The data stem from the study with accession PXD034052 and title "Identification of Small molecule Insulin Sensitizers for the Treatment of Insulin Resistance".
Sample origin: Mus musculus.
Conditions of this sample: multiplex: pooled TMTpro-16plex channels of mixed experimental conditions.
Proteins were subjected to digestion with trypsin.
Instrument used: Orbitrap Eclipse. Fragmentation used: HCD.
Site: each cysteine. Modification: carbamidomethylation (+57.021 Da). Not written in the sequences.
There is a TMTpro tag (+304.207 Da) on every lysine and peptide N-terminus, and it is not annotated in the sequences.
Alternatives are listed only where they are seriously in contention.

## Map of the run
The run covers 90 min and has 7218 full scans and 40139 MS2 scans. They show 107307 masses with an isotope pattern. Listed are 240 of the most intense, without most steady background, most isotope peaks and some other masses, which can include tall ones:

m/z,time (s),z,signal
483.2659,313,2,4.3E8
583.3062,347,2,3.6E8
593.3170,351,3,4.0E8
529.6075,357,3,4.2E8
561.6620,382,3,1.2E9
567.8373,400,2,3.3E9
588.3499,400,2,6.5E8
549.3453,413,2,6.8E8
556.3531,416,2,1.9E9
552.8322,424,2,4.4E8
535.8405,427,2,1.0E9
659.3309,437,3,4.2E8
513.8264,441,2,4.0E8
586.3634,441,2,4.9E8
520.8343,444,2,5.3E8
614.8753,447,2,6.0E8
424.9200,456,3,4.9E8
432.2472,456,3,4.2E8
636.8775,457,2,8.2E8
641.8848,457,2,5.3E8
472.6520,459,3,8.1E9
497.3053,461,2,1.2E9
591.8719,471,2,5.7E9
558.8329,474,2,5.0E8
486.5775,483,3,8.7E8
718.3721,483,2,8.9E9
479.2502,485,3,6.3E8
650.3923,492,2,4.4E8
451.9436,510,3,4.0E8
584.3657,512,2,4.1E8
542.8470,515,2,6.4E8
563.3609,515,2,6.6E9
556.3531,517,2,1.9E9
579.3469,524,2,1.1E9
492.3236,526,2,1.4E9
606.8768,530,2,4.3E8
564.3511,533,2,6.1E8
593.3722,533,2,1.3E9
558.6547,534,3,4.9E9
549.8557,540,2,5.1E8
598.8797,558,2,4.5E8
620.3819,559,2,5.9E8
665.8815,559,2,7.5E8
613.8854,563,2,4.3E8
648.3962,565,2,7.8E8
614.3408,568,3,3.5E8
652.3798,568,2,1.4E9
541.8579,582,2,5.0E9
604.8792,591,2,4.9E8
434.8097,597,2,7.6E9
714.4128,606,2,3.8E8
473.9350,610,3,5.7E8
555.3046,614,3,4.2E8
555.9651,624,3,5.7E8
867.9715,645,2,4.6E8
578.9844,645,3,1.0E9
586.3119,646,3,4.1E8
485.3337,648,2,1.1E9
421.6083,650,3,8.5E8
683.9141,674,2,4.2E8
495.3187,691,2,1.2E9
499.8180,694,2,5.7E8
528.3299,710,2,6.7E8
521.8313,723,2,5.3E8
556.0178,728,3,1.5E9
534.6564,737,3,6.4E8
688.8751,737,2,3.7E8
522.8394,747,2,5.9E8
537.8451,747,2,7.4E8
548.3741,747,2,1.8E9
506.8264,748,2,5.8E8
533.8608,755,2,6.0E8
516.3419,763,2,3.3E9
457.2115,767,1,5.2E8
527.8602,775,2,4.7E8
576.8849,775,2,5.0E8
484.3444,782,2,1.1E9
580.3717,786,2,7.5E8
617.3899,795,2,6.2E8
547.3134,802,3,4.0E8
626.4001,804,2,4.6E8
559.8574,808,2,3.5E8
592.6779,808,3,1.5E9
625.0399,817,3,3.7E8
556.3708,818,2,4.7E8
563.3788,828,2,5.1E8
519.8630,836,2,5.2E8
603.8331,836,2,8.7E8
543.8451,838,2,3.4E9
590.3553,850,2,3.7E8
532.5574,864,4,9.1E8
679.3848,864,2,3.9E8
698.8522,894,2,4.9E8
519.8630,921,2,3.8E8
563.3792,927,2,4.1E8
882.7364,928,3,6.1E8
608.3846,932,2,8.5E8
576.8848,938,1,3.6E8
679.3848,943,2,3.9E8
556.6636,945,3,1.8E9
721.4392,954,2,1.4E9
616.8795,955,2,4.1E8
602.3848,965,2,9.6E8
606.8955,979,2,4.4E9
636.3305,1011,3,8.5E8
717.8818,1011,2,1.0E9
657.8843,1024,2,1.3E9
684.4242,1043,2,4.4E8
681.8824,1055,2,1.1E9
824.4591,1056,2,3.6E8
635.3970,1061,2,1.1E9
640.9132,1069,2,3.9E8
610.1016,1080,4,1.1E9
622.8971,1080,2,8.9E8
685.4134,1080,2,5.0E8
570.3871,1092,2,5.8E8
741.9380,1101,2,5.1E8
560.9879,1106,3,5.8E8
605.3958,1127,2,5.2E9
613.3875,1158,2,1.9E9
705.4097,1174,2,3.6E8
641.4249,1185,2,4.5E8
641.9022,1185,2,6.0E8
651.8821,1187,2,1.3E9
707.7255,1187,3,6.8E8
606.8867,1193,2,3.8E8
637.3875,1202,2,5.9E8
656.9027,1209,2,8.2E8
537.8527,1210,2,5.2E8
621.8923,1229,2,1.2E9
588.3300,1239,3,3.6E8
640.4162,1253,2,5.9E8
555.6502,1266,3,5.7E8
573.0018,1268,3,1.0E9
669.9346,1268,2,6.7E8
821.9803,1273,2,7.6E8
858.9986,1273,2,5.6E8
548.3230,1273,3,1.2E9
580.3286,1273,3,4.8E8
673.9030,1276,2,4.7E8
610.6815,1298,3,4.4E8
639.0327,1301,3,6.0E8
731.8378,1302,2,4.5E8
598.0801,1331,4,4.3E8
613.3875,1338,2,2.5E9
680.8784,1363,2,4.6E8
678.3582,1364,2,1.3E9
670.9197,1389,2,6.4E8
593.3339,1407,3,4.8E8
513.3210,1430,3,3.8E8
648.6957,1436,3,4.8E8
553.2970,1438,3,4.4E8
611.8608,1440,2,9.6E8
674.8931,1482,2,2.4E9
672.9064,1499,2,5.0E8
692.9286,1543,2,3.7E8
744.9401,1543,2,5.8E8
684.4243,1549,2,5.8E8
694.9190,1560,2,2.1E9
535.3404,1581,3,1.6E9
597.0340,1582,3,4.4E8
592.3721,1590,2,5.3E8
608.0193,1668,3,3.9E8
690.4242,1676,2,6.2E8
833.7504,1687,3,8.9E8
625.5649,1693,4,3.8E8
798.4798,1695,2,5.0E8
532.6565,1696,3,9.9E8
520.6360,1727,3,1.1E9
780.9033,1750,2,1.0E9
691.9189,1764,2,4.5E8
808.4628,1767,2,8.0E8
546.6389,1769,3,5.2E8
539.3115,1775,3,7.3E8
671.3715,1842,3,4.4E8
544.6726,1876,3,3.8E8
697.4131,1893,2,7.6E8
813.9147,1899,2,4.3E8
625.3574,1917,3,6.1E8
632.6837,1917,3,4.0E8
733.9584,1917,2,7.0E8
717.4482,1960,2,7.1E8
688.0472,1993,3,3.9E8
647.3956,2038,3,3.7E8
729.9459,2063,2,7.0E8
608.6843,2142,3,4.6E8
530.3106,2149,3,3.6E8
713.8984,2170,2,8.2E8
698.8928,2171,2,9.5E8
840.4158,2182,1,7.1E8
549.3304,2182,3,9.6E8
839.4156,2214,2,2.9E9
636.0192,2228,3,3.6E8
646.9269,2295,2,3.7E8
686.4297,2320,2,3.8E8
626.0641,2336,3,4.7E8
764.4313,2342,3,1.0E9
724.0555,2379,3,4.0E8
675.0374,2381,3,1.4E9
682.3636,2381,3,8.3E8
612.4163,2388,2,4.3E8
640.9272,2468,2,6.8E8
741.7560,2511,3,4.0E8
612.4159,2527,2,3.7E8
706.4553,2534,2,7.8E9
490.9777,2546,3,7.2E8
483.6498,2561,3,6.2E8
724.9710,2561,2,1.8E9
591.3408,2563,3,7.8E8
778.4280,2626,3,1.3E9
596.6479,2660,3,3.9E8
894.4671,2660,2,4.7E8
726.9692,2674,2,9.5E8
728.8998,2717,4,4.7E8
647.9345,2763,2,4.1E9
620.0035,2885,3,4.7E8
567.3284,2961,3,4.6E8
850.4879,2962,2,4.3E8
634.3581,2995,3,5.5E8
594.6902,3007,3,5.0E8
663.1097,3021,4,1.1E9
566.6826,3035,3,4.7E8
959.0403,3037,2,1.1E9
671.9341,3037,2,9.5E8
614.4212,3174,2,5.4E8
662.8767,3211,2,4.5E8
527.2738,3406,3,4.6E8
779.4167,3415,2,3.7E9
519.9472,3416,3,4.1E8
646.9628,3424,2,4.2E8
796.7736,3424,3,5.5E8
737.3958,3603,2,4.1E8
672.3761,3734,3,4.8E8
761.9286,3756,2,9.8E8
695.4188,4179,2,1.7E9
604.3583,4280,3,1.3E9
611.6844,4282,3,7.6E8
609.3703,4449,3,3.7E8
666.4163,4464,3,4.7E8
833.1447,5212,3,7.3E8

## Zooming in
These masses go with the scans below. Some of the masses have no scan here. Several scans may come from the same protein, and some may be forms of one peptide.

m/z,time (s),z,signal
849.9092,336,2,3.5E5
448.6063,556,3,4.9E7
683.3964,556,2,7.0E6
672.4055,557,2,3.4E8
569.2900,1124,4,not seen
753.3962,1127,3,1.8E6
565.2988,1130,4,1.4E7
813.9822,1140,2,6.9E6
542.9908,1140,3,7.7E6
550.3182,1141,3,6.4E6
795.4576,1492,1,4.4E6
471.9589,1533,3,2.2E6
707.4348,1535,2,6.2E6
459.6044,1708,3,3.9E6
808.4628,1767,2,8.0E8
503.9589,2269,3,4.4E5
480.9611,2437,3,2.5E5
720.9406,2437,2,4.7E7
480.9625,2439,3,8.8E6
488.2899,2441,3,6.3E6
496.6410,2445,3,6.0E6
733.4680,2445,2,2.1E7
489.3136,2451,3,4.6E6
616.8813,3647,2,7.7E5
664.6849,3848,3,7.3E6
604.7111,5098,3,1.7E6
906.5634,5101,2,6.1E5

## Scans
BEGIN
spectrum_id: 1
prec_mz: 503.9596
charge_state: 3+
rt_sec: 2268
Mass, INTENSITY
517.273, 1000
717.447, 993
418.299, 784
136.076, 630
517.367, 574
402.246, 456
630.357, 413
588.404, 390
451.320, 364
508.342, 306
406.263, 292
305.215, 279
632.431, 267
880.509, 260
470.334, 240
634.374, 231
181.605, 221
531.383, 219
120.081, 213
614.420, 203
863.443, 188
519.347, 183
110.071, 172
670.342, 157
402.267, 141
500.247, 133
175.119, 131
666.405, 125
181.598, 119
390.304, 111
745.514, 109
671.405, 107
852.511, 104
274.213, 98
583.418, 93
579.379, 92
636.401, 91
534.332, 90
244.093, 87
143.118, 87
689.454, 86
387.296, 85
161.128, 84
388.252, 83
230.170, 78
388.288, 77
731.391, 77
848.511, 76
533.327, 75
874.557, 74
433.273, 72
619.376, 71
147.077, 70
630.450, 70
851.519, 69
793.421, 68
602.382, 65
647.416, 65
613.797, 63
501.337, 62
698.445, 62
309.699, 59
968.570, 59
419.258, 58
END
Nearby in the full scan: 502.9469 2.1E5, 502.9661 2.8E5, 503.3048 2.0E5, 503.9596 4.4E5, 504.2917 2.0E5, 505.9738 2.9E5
Assignments:
136.076  imm. Y
175.119  y1
244.093  int N(+0.98)GA
305.215  whole tag
390.304  a1
402.246  y4
418.299  b1
500.247  y5-NH3
517.273  y5
517.367  b2
588.404  b3
630.357  y6
689.454  a4
717.447  b4
793.421  y7
852.511  a5
880.509  b5
Leading candidate: IVAEYLN(+0.98)GAVR
Conf.: 0.99
Alternatives: nothing close
Protein: Large ribosomal subunit protein mL43 (Mrpl43, Q99N89)

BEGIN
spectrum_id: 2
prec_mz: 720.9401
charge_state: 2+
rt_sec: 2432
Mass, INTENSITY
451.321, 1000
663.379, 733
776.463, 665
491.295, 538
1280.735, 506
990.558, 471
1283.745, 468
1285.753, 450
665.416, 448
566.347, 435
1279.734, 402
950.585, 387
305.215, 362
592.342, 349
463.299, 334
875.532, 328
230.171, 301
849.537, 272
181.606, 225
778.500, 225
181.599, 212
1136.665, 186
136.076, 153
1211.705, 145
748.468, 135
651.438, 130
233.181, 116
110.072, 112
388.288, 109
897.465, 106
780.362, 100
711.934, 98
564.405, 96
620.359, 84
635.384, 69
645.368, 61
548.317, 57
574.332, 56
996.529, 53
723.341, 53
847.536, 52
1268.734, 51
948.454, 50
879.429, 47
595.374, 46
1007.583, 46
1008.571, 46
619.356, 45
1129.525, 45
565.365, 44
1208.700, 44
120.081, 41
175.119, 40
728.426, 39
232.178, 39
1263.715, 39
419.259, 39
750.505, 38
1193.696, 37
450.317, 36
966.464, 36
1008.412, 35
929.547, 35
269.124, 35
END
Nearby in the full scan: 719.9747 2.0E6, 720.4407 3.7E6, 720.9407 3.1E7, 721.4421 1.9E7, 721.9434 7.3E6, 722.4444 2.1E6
Assignments:
305.215  whole tag
451.321  y1
463.299  a1
491.295  b1
566.347  y2
574.332  b2-H2O
592.342  b2
635.384  a3
645.368  b3-H2O
663.379  b3
665.416  y3
711.934  precursor-H2O^2
748.468  a4
776.463  b4
778.500  y4
847.536  a5
849.537  y5
875.532  b5
950.585  y6
990.558  b6
Leading candidate: WTAIVDK
Conf.: 0.99
Alternatives: nothing close
Protein: Importin-7 (Ipo7, Q9EPL8)

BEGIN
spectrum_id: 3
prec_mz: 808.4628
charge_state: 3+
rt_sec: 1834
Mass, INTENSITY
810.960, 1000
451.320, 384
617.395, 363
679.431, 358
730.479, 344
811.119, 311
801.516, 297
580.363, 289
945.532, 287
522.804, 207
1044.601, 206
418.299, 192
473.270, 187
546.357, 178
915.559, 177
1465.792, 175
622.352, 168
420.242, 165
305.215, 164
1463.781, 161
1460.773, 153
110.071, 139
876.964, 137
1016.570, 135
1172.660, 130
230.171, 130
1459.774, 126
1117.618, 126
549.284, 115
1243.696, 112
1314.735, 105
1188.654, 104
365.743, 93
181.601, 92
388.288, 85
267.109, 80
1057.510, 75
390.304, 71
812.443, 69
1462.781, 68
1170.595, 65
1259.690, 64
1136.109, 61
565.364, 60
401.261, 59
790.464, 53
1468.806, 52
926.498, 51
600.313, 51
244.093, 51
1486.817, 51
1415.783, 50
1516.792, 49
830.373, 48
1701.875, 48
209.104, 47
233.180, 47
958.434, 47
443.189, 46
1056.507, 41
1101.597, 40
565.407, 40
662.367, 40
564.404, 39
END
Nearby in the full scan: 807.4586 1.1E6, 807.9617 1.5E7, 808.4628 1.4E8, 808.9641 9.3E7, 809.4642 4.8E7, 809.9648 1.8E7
Assignments:
110.071  imm. H
473.270  b6^2
790.464  b5-H2O
945.532  b6
1117.618  b8
1188.654  b9
1259.690  b10
Leading candidate: GYGLLHTAAASGQ(+0.98)IEVVK
Conf.: 0.30
Alternatives: LSHLTLHQRTHTNEK, probability 0.05
Protein: Serine/threonine-protein phosphatase 6 regulatory ankyrin repeat subunit C (Ankrd52, Q8BTI7), if the peptide is right

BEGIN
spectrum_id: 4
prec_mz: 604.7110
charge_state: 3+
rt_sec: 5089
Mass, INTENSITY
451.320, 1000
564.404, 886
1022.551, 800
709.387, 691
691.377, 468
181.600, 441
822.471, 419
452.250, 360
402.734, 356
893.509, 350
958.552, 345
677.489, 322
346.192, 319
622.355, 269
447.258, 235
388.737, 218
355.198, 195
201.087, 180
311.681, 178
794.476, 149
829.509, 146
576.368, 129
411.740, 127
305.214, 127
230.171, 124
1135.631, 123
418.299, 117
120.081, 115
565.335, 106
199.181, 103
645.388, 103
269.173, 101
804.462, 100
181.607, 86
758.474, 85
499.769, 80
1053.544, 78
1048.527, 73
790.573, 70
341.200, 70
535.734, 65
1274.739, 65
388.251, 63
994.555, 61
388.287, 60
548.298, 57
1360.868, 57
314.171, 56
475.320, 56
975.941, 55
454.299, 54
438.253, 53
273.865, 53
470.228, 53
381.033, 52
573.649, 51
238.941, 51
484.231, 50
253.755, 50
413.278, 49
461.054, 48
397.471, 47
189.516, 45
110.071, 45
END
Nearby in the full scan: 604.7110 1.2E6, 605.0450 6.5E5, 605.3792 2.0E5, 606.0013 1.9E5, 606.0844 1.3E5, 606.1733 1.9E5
Assignments:
201.087  int AE
305.214  whole tag
314.171  int LAE
451.320  y1
452.250  b1
454.299  y10^3
564.404  y2
565.335  b2
622.355  b3
645.388  b4-CH4SO
677.489  y3
691.377  b4-H2O
709.387  b4
758.474  b5-CH4SO
790.573  y4
794.476  a5
804.462  b5-H2O
822.471  b5
829.509  b6-CH4SO
893.509  b6
958.552  b7-CH4SO
994.555  a7
1022.551  b7
1135.631  b8
1360.868  y10
Leading candidate: M(+15.99)IGSLAEILLK
Conf.: 0.99
Alternatives: nothing close
Protein: Importin-7 (Ipo7, Q9EPL8)

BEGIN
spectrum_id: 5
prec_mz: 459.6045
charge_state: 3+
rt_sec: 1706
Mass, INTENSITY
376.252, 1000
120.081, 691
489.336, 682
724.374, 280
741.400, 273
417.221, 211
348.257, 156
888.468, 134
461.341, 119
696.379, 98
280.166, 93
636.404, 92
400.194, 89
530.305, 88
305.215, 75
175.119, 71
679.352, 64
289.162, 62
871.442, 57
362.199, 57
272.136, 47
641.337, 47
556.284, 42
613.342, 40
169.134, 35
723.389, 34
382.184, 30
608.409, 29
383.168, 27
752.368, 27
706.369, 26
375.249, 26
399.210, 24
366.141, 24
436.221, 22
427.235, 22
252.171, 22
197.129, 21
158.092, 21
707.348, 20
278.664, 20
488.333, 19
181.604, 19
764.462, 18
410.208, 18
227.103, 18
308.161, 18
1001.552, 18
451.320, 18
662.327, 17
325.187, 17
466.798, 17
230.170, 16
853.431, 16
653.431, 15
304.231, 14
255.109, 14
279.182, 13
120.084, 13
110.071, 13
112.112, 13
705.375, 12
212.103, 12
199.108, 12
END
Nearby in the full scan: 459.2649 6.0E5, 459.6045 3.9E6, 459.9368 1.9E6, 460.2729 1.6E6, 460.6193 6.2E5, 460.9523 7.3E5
Assignments:
120.081  imm. F
158.092  y1-NH3
169.134  int T(-18.01)I-CO
175.119  y1
197.129  int T(-18.01)I
212.103  int QT(-18.01)
272.136  y2-NH3
289.162  y2
305.215  whole tag
325.187  int QT(-18.01)I
348.257  a1
362.199  y6-H2O^2
376.252  b1
399.210  y3-H2O
400.194  y3-NH3
417.221  y3
436.221  y7-NH3^2
461.341  a2
489.336  b2
530.305  y4
608.409  a3
613.342  y5
636.404  b3
723.389  y6-H2O
724.374  y6-NH3
741.400  y6
764.462  b4
871.442  y7-NH3
888.468  y7
1001.552  y8
Leading candidate: AIFQT(-18.01)IQNR
Conf.: 0.90
Alternatives: nothing close
Protein: Importin-7 (Ipo7, Q9EPL8)

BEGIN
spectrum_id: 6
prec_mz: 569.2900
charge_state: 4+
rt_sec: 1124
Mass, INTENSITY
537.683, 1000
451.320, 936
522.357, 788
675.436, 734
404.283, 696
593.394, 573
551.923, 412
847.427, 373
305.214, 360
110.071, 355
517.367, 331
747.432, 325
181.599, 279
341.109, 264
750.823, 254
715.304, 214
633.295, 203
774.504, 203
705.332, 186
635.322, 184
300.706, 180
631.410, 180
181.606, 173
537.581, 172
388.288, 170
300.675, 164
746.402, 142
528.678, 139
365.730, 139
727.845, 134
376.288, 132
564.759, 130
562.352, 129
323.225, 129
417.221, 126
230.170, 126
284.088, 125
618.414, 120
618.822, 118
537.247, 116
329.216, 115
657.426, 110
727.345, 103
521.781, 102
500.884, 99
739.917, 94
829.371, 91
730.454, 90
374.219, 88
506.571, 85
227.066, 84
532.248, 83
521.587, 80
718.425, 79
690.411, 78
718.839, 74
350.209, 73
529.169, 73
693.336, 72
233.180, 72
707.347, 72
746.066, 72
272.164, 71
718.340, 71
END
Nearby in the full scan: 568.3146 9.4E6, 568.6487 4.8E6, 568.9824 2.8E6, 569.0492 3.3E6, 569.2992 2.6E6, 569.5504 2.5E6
Assignments:
110.071  imm. H
305.214  whole tag
365.730  y4^2
376.288  a1
404.283  b1
451.320  y1
500.884  y11^3
517.367  b2
522.357  y2
564.759  y7^2
593.394  y3
618.414  b3
657.426  b4-H2O
675.436  b4
715.304  y10^2
730.454  y4
750.823  y11^2
774.504  b5
Leading candidate: VLTGVAGEDAECHAAK + a calcium ion in place of two protons (+37.947 Da) (site open)
Conf.: 0.90
Alternatives: nothing close
Protein: Importin-7 (Ipo7, Q9EPL8)

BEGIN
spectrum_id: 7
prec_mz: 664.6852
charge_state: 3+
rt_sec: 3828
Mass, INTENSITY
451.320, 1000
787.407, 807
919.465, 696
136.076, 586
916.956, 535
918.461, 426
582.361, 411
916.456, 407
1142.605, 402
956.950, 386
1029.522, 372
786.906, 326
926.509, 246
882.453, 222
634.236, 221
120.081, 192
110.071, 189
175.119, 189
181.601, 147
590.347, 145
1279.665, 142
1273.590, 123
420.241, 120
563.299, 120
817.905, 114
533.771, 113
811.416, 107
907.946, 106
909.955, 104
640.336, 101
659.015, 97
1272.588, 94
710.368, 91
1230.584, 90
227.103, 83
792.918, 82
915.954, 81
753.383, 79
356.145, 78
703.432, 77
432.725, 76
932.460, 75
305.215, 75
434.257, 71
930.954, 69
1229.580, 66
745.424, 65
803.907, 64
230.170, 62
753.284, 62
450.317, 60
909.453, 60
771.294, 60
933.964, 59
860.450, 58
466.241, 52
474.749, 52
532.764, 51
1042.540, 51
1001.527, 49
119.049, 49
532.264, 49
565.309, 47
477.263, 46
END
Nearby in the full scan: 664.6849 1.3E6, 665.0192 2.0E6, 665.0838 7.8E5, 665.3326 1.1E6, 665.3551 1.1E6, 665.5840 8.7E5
Assignments:
120.081  imm. F
136.076  imm. Y
175.119  y1
305.215  whole tag
420.241  b1
466.241  y4
477.263  b2
532.264  y9^2
532.764  y9^2+i
565.309  y5
590.347  b3
659.015  precursor-NH3^3
703.432  b4
786.906  y14^2
926.509  y8
1272.588  y11-NH3
1273.590  y11-NH3+i
Leading candidate: DGLLPEDTFIVGYAR with a sodium ion in place of a proton (+21.982 Da) (unlocalised)
Conf.: 0.90
Alternatives: nothing close
Protein: Glucose-6-phosphate 1-dehydrogenase X (G6pdx, Q00612)

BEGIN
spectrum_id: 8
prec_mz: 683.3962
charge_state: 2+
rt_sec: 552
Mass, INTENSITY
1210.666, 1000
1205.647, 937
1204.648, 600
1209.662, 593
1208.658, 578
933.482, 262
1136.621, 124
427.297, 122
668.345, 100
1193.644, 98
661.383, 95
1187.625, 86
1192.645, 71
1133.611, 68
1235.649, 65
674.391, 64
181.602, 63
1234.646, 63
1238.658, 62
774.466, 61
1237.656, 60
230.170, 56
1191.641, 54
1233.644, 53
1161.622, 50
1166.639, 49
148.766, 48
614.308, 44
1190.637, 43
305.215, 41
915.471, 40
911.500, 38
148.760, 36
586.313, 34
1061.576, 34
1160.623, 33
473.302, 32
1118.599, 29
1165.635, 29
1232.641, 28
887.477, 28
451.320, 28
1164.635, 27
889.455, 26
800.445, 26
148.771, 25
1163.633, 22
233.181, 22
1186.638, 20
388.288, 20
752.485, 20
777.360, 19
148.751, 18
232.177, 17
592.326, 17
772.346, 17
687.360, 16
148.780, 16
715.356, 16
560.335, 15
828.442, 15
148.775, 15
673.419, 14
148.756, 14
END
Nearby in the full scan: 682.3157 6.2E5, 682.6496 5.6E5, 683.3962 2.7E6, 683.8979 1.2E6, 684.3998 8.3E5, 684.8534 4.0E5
Assignments:
305.215  whole tag
451.320  y1
586.313  a3
614.308  b3
674.391  precursor-H2O^2
687.360  a4
715.356  b4
752.485  y4
800.445  a5
828.442  b5
887.477  a6
915.471  b6
Leading candidate: GTETISK with a sodium ion in place of a proton (+21.982 Da) (unlocalised)
Conf.: 0.35
Alternatives: nothing close
Protein: Peptidyl-prolyl cis-trans isomerase FKBP3 (Fkbp3, Q62446), if the peptide is right

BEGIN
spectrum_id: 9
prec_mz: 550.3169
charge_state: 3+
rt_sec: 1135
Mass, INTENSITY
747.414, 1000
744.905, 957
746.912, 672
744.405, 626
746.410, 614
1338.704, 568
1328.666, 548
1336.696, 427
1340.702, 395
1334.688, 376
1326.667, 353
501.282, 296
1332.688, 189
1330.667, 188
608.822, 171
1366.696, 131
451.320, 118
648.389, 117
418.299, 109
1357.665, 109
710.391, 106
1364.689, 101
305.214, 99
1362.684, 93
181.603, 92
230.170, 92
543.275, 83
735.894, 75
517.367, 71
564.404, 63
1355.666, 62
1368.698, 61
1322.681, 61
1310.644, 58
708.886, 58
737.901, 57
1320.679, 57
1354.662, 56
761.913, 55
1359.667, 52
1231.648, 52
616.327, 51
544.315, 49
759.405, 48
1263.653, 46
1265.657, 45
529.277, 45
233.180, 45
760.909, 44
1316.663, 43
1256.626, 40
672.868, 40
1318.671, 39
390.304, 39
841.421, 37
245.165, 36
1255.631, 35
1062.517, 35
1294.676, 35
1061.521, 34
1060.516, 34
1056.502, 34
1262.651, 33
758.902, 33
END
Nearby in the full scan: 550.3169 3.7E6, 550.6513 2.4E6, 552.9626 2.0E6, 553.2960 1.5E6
Assignments: no ion series assigned
Leading candidate: no peptide assigned

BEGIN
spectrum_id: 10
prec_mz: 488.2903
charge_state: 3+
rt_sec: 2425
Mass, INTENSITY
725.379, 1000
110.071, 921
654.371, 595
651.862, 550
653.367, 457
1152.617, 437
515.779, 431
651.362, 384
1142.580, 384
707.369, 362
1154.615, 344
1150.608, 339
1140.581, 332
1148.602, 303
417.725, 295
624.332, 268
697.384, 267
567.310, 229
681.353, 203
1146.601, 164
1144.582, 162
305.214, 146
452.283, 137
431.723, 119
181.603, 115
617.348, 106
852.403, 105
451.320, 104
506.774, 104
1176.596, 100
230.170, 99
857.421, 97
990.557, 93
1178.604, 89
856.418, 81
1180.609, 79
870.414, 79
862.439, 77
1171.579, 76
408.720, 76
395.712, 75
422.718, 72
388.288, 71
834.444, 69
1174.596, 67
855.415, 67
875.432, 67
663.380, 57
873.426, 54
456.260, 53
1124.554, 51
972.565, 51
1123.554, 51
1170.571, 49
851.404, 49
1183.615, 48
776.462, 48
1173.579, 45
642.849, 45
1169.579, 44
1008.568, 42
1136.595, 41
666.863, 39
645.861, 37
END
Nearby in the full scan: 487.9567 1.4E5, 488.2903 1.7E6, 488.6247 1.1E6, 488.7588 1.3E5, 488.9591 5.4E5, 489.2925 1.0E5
Assignments:
305.214  whole tag
451.320  y1
663.380  b3
776.462  b4
972.565  y6
Leading candidate: WTAIVDK and a sodium ion in place of a proton (+21.982 Da), position not fixed by the fragments
Conf.: 0.25
Alternatives: nothing close
Protein: Importin-7 (Ipo7, Q9EPL8), if the peptide is right

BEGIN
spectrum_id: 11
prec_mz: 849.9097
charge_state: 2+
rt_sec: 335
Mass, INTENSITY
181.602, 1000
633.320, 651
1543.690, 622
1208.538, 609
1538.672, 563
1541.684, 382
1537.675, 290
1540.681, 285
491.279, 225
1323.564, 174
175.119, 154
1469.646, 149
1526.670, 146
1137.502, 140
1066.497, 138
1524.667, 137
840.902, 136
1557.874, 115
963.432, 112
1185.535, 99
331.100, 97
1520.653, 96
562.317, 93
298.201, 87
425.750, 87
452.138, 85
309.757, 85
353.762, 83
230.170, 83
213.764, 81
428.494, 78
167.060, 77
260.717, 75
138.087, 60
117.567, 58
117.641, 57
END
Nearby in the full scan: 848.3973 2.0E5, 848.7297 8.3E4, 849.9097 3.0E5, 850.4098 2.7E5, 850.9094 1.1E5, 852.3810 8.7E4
Assignments:
175.119  y1
491.279  b2
562.317  b3
633.320  y5
840.902  precursor-H2O^2
963.432  y8
1066.497  b8
1137.502  y10
1208.538  y11
1323.564  y12
Leading candidate: ADASSSQDSELER
Conf.: 0.99
Alternatives: nothing close
Protein: Protein phosphatase EYA3 (Eya3, P97480)

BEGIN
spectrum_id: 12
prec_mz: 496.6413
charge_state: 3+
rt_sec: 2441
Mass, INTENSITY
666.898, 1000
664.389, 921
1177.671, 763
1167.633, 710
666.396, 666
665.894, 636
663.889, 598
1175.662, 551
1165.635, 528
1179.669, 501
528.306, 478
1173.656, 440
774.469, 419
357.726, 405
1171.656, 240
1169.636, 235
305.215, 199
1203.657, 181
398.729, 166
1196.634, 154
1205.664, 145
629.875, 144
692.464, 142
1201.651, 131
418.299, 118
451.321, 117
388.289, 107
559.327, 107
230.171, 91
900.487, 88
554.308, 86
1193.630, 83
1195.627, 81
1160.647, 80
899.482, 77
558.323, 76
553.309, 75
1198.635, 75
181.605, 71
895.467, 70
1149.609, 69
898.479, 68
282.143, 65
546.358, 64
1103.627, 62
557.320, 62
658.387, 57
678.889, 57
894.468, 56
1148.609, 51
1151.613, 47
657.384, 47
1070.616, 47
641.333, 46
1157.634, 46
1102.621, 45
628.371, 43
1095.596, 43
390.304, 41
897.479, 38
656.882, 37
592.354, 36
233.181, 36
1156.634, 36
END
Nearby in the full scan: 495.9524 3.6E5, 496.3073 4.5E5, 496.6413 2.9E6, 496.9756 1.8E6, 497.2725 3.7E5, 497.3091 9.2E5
Assignments: no ion series assigned
Leading candidate: no confident match

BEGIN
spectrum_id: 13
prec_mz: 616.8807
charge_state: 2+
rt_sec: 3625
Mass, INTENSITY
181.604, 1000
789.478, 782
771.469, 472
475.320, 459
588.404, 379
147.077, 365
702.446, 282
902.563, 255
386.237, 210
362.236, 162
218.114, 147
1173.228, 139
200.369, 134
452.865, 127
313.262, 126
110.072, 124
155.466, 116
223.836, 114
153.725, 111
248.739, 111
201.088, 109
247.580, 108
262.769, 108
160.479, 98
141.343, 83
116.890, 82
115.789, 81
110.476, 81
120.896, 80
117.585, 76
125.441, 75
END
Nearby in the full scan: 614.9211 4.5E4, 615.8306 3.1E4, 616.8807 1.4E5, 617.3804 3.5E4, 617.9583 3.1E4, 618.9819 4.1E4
Assignments:
147.077  y1
201.088  y2-NH3
218.114  y2
362.236  b1
475.320  b2
588.404  b3
702.446  b4
771.469  b5-H2O
789.478  b5
902.563  b6
Leading candidate: GIINSILAQ
Conf.: 0.99
Alternatives: nothing close
Protein: Anthrax toxin receptor 2 (Antxr2, Q6DFX2)

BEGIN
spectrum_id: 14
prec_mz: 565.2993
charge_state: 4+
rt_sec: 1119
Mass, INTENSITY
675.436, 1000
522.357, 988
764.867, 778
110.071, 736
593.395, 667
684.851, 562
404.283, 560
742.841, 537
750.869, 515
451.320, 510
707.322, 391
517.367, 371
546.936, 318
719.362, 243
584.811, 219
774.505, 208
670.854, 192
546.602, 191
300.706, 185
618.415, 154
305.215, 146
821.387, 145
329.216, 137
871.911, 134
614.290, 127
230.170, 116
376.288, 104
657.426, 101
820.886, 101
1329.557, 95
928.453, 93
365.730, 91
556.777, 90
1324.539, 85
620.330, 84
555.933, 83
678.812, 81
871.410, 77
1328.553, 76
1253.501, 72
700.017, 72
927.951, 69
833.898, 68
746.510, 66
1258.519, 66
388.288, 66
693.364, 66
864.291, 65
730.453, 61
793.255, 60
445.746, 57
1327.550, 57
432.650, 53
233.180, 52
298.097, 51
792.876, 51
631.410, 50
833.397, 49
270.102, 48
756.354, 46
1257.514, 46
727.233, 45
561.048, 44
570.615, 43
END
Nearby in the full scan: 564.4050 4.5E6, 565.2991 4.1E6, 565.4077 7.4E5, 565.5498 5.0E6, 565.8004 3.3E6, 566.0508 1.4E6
Against scan 6, the neutral mass is about 15.96 Da lighter. Recurring here: scan 6's b3, b4, b5, y1, y2, y3, y4 and y4^2. Moved by the same mass, divided by the ion's charge: that scan's y10^2 to 707.322, y11^2 to 742.841.
Assignments:
110.071  imm. H
270.102  int CH-CO
298.097  int CH
305.215  whole tag
365.730  y4^2
376.288  a1
404.283  b1
445.746  y5^2
451.320  y1
517.367  b2
522.357  y2
561.048  precursor-NH3^4
593.395  y3
614.290  y8^2
618.415  b3
657.426  b4-H2O
675.436  b4
678.812  y9^2
707.322  y10^2
730.453  y4
742.841  y11^2
746.510  a5
774.505  b5
820.886  y13^2
821.387  y13^2+i
833.397  b13^2
833.898  b13^2+i
871.410  y14^2
871.911  y14^2+i
927.951  y15^2
928.453  y15^2+i
Leading candidate: VLTGVAGEDAECHAAK and a sodium ion in place of a proton (+21.982 Da), position not fixed by the fragments
Conf.: 0.90
Alternatives: nothing close
Protein: Importin-7 (Ipo7, Q9EPL8)

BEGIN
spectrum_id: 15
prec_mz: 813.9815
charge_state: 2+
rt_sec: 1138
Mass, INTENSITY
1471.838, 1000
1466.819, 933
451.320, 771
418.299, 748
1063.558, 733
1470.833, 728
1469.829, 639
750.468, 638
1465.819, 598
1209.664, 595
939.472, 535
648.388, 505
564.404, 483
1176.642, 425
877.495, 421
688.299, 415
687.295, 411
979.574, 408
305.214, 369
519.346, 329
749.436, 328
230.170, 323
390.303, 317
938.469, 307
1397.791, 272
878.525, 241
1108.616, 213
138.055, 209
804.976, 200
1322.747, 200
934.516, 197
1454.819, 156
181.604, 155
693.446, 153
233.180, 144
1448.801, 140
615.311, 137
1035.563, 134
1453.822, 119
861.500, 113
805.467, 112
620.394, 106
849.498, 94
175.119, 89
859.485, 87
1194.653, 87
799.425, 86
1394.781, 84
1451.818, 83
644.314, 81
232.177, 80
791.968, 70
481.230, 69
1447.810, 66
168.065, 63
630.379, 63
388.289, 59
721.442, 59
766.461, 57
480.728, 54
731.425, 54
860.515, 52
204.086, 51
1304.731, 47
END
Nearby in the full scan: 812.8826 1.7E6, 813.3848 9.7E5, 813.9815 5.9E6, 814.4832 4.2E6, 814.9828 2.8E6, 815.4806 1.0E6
Assignments:
305.214  whole tag
390.303  a1
418.299  b1
451.320  y1
519.346  b2
564.404  y2
620.394  a3
630.379  b3-H2O
648.388  b3
693.446  y3
721.442  a4
731.425  b4-H2O
749.436  b4
750.468  y4
804.976  precursor-H2O^2
805.467  precursor-NH3^2
849.498  a5
859.485  b5-H2O
860.515  y5-H2O
861.500  y5-NH3
877.495  b5
878.525  y5
934.516  b6
979.574  y6
1035.563  a7
1063.558  b7
1108.616  y7
1176.642  b8
1209.664  y8
Leading candidate: LTETQGELK
Conf.: 0.99
Alternatives: nothing close
Protein: Small kinetochore-associated protein (Knstrn, Q9D9Z1)

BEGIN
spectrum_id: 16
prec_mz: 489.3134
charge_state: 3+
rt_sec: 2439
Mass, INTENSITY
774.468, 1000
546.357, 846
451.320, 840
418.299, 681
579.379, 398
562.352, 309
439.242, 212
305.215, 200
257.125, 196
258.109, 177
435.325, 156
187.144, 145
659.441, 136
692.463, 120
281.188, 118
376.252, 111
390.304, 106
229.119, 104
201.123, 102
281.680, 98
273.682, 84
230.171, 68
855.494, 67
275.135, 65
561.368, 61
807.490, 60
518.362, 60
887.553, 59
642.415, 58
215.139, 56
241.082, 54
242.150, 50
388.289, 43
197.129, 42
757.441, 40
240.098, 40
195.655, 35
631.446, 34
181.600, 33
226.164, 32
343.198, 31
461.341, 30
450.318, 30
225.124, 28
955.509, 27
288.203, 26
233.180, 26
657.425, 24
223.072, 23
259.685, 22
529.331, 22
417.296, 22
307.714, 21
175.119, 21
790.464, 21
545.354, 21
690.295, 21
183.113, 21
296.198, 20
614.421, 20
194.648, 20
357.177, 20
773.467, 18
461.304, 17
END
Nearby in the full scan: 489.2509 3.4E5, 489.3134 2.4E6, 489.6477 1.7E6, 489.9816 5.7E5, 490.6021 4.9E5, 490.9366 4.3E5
Assignments:
201.123  int LD-CO
226.164  y1^2
229.119  int LD
242.150  int QL
281.680  y2-NH3^2
305.215  whole tag
357.177  int QLD
390.304  a1
418.299  b1
451.320  y1
518.362  a2
529.331  b2-NH3
546.357  b2
561.368  y2-H2O
562.352  y2-NH3
579.379  y2
631.446  a3
642.415  b3-NH3
659.441  b3
692.463  y3
757.441  b4-NH3
774.468  b4
790.464  y4-NH3
807.490  y4
887.553  b5
Leading candidate: LQLDLQK
Conf.: 0.98
Alternatives: nothing close
Protein: Integrin alpha-IIb (Itga2b, Q9QUM0) (or a close relative)

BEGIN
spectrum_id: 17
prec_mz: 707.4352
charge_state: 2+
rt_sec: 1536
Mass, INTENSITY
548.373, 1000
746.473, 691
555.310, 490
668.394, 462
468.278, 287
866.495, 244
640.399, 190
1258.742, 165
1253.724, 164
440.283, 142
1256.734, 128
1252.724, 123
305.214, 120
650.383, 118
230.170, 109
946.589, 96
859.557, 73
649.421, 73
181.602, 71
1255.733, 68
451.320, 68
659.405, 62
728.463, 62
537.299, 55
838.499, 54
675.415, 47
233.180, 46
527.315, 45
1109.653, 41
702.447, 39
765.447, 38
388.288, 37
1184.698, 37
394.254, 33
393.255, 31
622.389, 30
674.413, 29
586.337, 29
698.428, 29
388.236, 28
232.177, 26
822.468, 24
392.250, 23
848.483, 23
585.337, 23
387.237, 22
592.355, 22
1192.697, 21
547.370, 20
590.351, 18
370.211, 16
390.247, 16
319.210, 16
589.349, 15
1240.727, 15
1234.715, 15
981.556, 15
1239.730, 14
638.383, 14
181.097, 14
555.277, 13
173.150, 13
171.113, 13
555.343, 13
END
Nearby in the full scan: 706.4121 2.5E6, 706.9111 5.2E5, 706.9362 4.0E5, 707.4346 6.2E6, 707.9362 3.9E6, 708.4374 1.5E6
Assignments:
305.214  whole tag
440.283  a1
451.320  y1
468.278  b1
527.315  a2
537.299  b2-H2O
548.373  y2
555.310  b2
640.399  a3
649.421  y3
650.383  b3-H2O
668.394  b3
698.428  precursor-H2O^2
728.463  y4-H2O
746.473  y4
765.447  b4
838.499  a5
848.483  b5-H2O
859.557  y5
866.495  b5
946.589  y6
Leading candidate: YSLPTPK
Conf.: 0.99
Alternatives: nothing close
Protein: RNA-binding protein NOB1 (Nob1, Q8BW10)

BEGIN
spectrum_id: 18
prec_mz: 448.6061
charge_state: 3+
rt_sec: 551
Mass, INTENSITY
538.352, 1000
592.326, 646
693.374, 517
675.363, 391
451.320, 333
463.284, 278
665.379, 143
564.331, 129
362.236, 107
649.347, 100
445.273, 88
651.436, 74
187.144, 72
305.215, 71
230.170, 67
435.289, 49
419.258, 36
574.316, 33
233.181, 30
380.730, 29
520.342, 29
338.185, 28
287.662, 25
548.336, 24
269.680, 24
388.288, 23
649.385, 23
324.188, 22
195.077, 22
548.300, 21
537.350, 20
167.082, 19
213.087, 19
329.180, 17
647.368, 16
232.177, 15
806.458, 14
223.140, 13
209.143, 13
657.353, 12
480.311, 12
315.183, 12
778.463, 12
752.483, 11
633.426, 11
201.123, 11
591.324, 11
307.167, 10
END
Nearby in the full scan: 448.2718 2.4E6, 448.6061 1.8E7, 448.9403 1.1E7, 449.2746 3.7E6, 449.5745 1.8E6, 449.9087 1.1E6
Assignments:
201.123  int IS
269.680  y2^2
305.215  whole tag
362.236  b1
435.289  a2
445.273  b2-H2O
451.320  y1
463.284  b2
520.342  y2-H2O
538.352  y2
564.331  a3
574.316  b3-H2O
592.326  b3
633.426  y3-H2O
651.436  y3
665.379  a4
675.363  b4-H2O
693.374  b4
752.483  y4
778.463  a5
806.458  b5
Leading candidate: GTETISK
Conf.: 0.99
Alternatives: nothing close
Protein: Peptidyl-prolyl cis-trans isomerase FKBP3 (Fkbp3, Q62446)

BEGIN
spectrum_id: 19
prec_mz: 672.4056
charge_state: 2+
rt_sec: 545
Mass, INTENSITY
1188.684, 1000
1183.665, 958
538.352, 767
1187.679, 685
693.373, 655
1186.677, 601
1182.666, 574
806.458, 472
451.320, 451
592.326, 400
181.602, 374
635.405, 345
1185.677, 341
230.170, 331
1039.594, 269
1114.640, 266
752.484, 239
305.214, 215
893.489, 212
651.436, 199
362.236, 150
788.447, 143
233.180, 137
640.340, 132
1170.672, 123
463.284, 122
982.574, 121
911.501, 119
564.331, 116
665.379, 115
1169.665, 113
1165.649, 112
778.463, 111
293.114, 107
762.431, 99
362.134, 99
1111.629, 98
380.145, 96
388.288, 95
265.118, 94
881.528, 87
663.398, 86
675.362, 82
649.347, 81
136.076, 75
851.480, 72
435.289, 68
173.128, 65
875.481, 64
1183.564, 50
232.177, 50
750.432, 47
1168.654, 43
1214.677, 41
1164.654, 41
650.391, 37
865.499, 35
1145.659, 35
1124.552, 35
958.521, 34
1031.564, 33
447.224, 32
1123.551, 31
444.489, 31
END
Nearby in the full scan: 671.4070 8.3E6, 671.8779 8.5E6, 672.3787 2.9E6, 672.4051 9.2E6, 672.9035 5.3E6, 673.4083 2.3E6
The same neutral mass as scan 18, at another charge and at about the same time. The peaks in common include scan 18's b2, b3, b4, b5, y1, y2, y3 and y4.
Assignments:
305.214  whole tag
362.236  b1
435.289  a2
451.320  y1
463.284  b2
538.352  y2
564.331  a3
592.326  b3
651.436  y3
663.398  precursor-H2O^2
665.379  a4
675.362  b4-H2O
693.373  b4
752.484  y4
778.463  a5
788.447  b5-H2O
806.458  b5
865.499  a6
875.481  b6-H2O
881.528  y5
893.489  b6
982.574  y6
Leading candidate: GTETISK
Conf.: 0.99
Alternatives: nothing close
Protein: Peptidyl-prolyl cis-trans isomerase FKBP3 (Fkbp3, Q62446)

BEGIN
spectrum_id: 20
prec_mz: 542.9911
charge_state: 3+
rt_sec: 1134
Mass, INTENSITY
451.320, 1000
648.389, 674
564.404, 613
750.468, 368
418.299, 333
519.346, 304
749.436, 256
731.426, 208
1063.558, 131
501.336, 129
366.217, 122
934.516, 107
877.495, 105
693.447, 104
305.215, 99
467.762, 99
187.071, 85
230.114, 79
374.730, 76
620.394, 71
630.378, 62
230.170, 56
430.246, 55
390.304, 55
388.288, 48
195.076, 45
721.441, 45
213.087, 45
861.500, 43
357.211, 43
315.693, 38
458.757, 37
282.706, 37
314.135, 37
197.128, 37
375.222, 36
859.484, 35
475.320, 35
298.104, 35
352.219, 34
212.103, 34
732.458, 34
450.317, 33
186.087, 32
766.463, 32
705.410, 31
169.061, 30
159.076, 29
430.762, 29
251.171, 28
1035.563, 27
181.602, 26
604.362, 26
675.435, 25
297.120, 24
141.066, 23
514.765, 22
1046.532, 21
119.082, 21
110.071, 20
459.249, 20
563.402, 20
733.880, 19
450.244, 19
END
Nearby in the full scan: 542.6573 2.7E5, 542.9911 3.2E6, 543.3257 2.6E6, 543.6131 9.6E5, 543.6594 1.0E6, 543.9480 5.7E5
The same neutral mass as scan 15, at another charge and at about the same time. Shared peaks include scan 15's b4, b5, b6, b7, y1, y2, y3 and y4.
Assignments:
159.076  int GE-CO
169.061  int GE-H2O
186.087  int QG
187.071  int GE
212.103  int TQ-H2O
230.114  int TQ
282.706  y2^2
305.215  whole tag
390.304  a1
418.299  b1
430.762  y5-H2O^2
451.320  y1
501.336  b2-H2O
519.346  b2
564.404  y2
620.394  a3
630.378  b3-H2O
648.389  b3
675.435  y3-H2O
693.447  y3
721.441  a4
731.426  b4-H2O
732.458  y4-H2O
749.436  b4
750.468  y4
859.484  b5-H2O
861.500  y5-NH3
877.495  b5
934.516  b6
1035.563  a7
1046.532  b7-NH3
1063.558  b7
Leading candidate: LTETQGELK
Conf.: 0.99
Alternatives: nothing close
Protein: Small kinetochore-associated protein (Knstrn, Q9D9Z1)

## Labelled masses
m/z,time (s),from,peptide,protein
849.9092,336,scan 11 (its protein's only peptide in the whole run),ADASSSQDSELER,Eya3 (rests on one peptide)
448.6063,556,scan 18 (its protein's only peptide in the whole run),GTETISK,Fkbp3 (rests on one peptide)
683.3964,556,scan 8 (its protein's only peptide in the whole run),GTETISK with a sodium ion in place of a proton (+21.982 Da); the site is not settled (only a guess),"Fkbp3, if the peptide is right (rests on one peptide)"
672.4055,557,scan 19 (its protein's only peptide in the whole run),GTETISK,Fkbp3 (rests on one peptide)
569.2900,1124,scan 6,"VLTGVAGEDAECHAAK, carrying a calcium ion in place of two protons (+37.947 Da) at an undetermined site",Ipo7
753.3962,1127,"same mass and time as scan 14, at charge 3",VLTGVAGEDAECHAAK + a sodium ion in place of a proton (+21.982 Da) (site open),Ipo7
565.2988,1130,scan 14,"VLTGVAGEDAECHAAK and a sodium ion in place of a proton (+21.982 Da), position not fixed by the fragments",Ipo7
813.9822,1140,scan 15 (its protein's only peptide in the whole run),LTETQGELK,Knstrn (rests on one peptide)
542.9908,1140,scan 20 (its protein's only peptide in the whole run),LTETQGELK,Knstrn (rests on one peptide)
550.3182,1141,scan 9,no label,-
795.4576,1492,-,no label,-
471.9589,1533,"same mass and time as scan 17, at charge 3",YSLPTPK,Nob1
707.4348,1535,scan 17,YSLPTPK,Nob1
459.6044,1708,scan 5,AIFQT(-18.01)IQNR,Ipo7
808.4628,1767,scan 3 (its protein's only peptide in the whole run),GYGLLHTAAASGQ(+0.98)IEVVK (only a guess),"Ankrd52, if the peptide is right (rests on one peptide)"
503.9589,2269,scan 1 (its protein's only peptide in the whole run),IVAEYLN(+0.98)GAVR,Mrpl43 (rests on one peptide)
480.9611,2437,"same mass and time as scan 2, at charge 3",WTAIVDK,Ipo7
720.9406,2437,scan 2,WTAIVDK,Ipo7
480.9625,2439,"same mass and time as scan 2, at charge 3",WTAIVDK,Ipo7
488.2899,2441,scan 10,"WTAIVDK and a sodium ion in place of a proton (+21.982 Da), position not fixed by the fragments (only a guess)","Ipo7, if the peptide is right"
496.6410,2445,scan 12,no label,-
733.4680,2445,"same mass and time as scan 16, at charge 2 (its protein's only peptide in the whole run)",LQLDLQK,Itga2b (or a close relative) (rests on one peptide)
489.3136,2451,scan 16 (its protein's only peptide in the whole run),LQLDLQK,Itga2b (or a close relative) (rests on one peptide)
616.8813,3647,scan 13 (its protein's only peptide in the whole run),GIINSILAQ,Antxr2 (rests on one peptide)
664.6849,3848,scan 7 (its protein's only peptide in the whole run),DGLLPEDTFIVGYAR with a sodium ion in place of a proton (+21.982 Da) (unlocalised),G6pdx (rests on one peptide)
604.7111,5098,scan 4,M(+15.99)IGSLAEILLK,Ipo7
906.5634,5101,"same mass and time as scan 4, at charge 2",M(+15.99)IGSLAEILLK,Ipo7

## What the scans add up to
- Scans 2, 4, 5, 6 and 14: 4 peptides of Importin-7 (Ipo7, Q9EPL8). These scans cover residues 126-132, 435-445, 725-740 and 964-972 of its 1038 residues. Scan 10 may belong here too.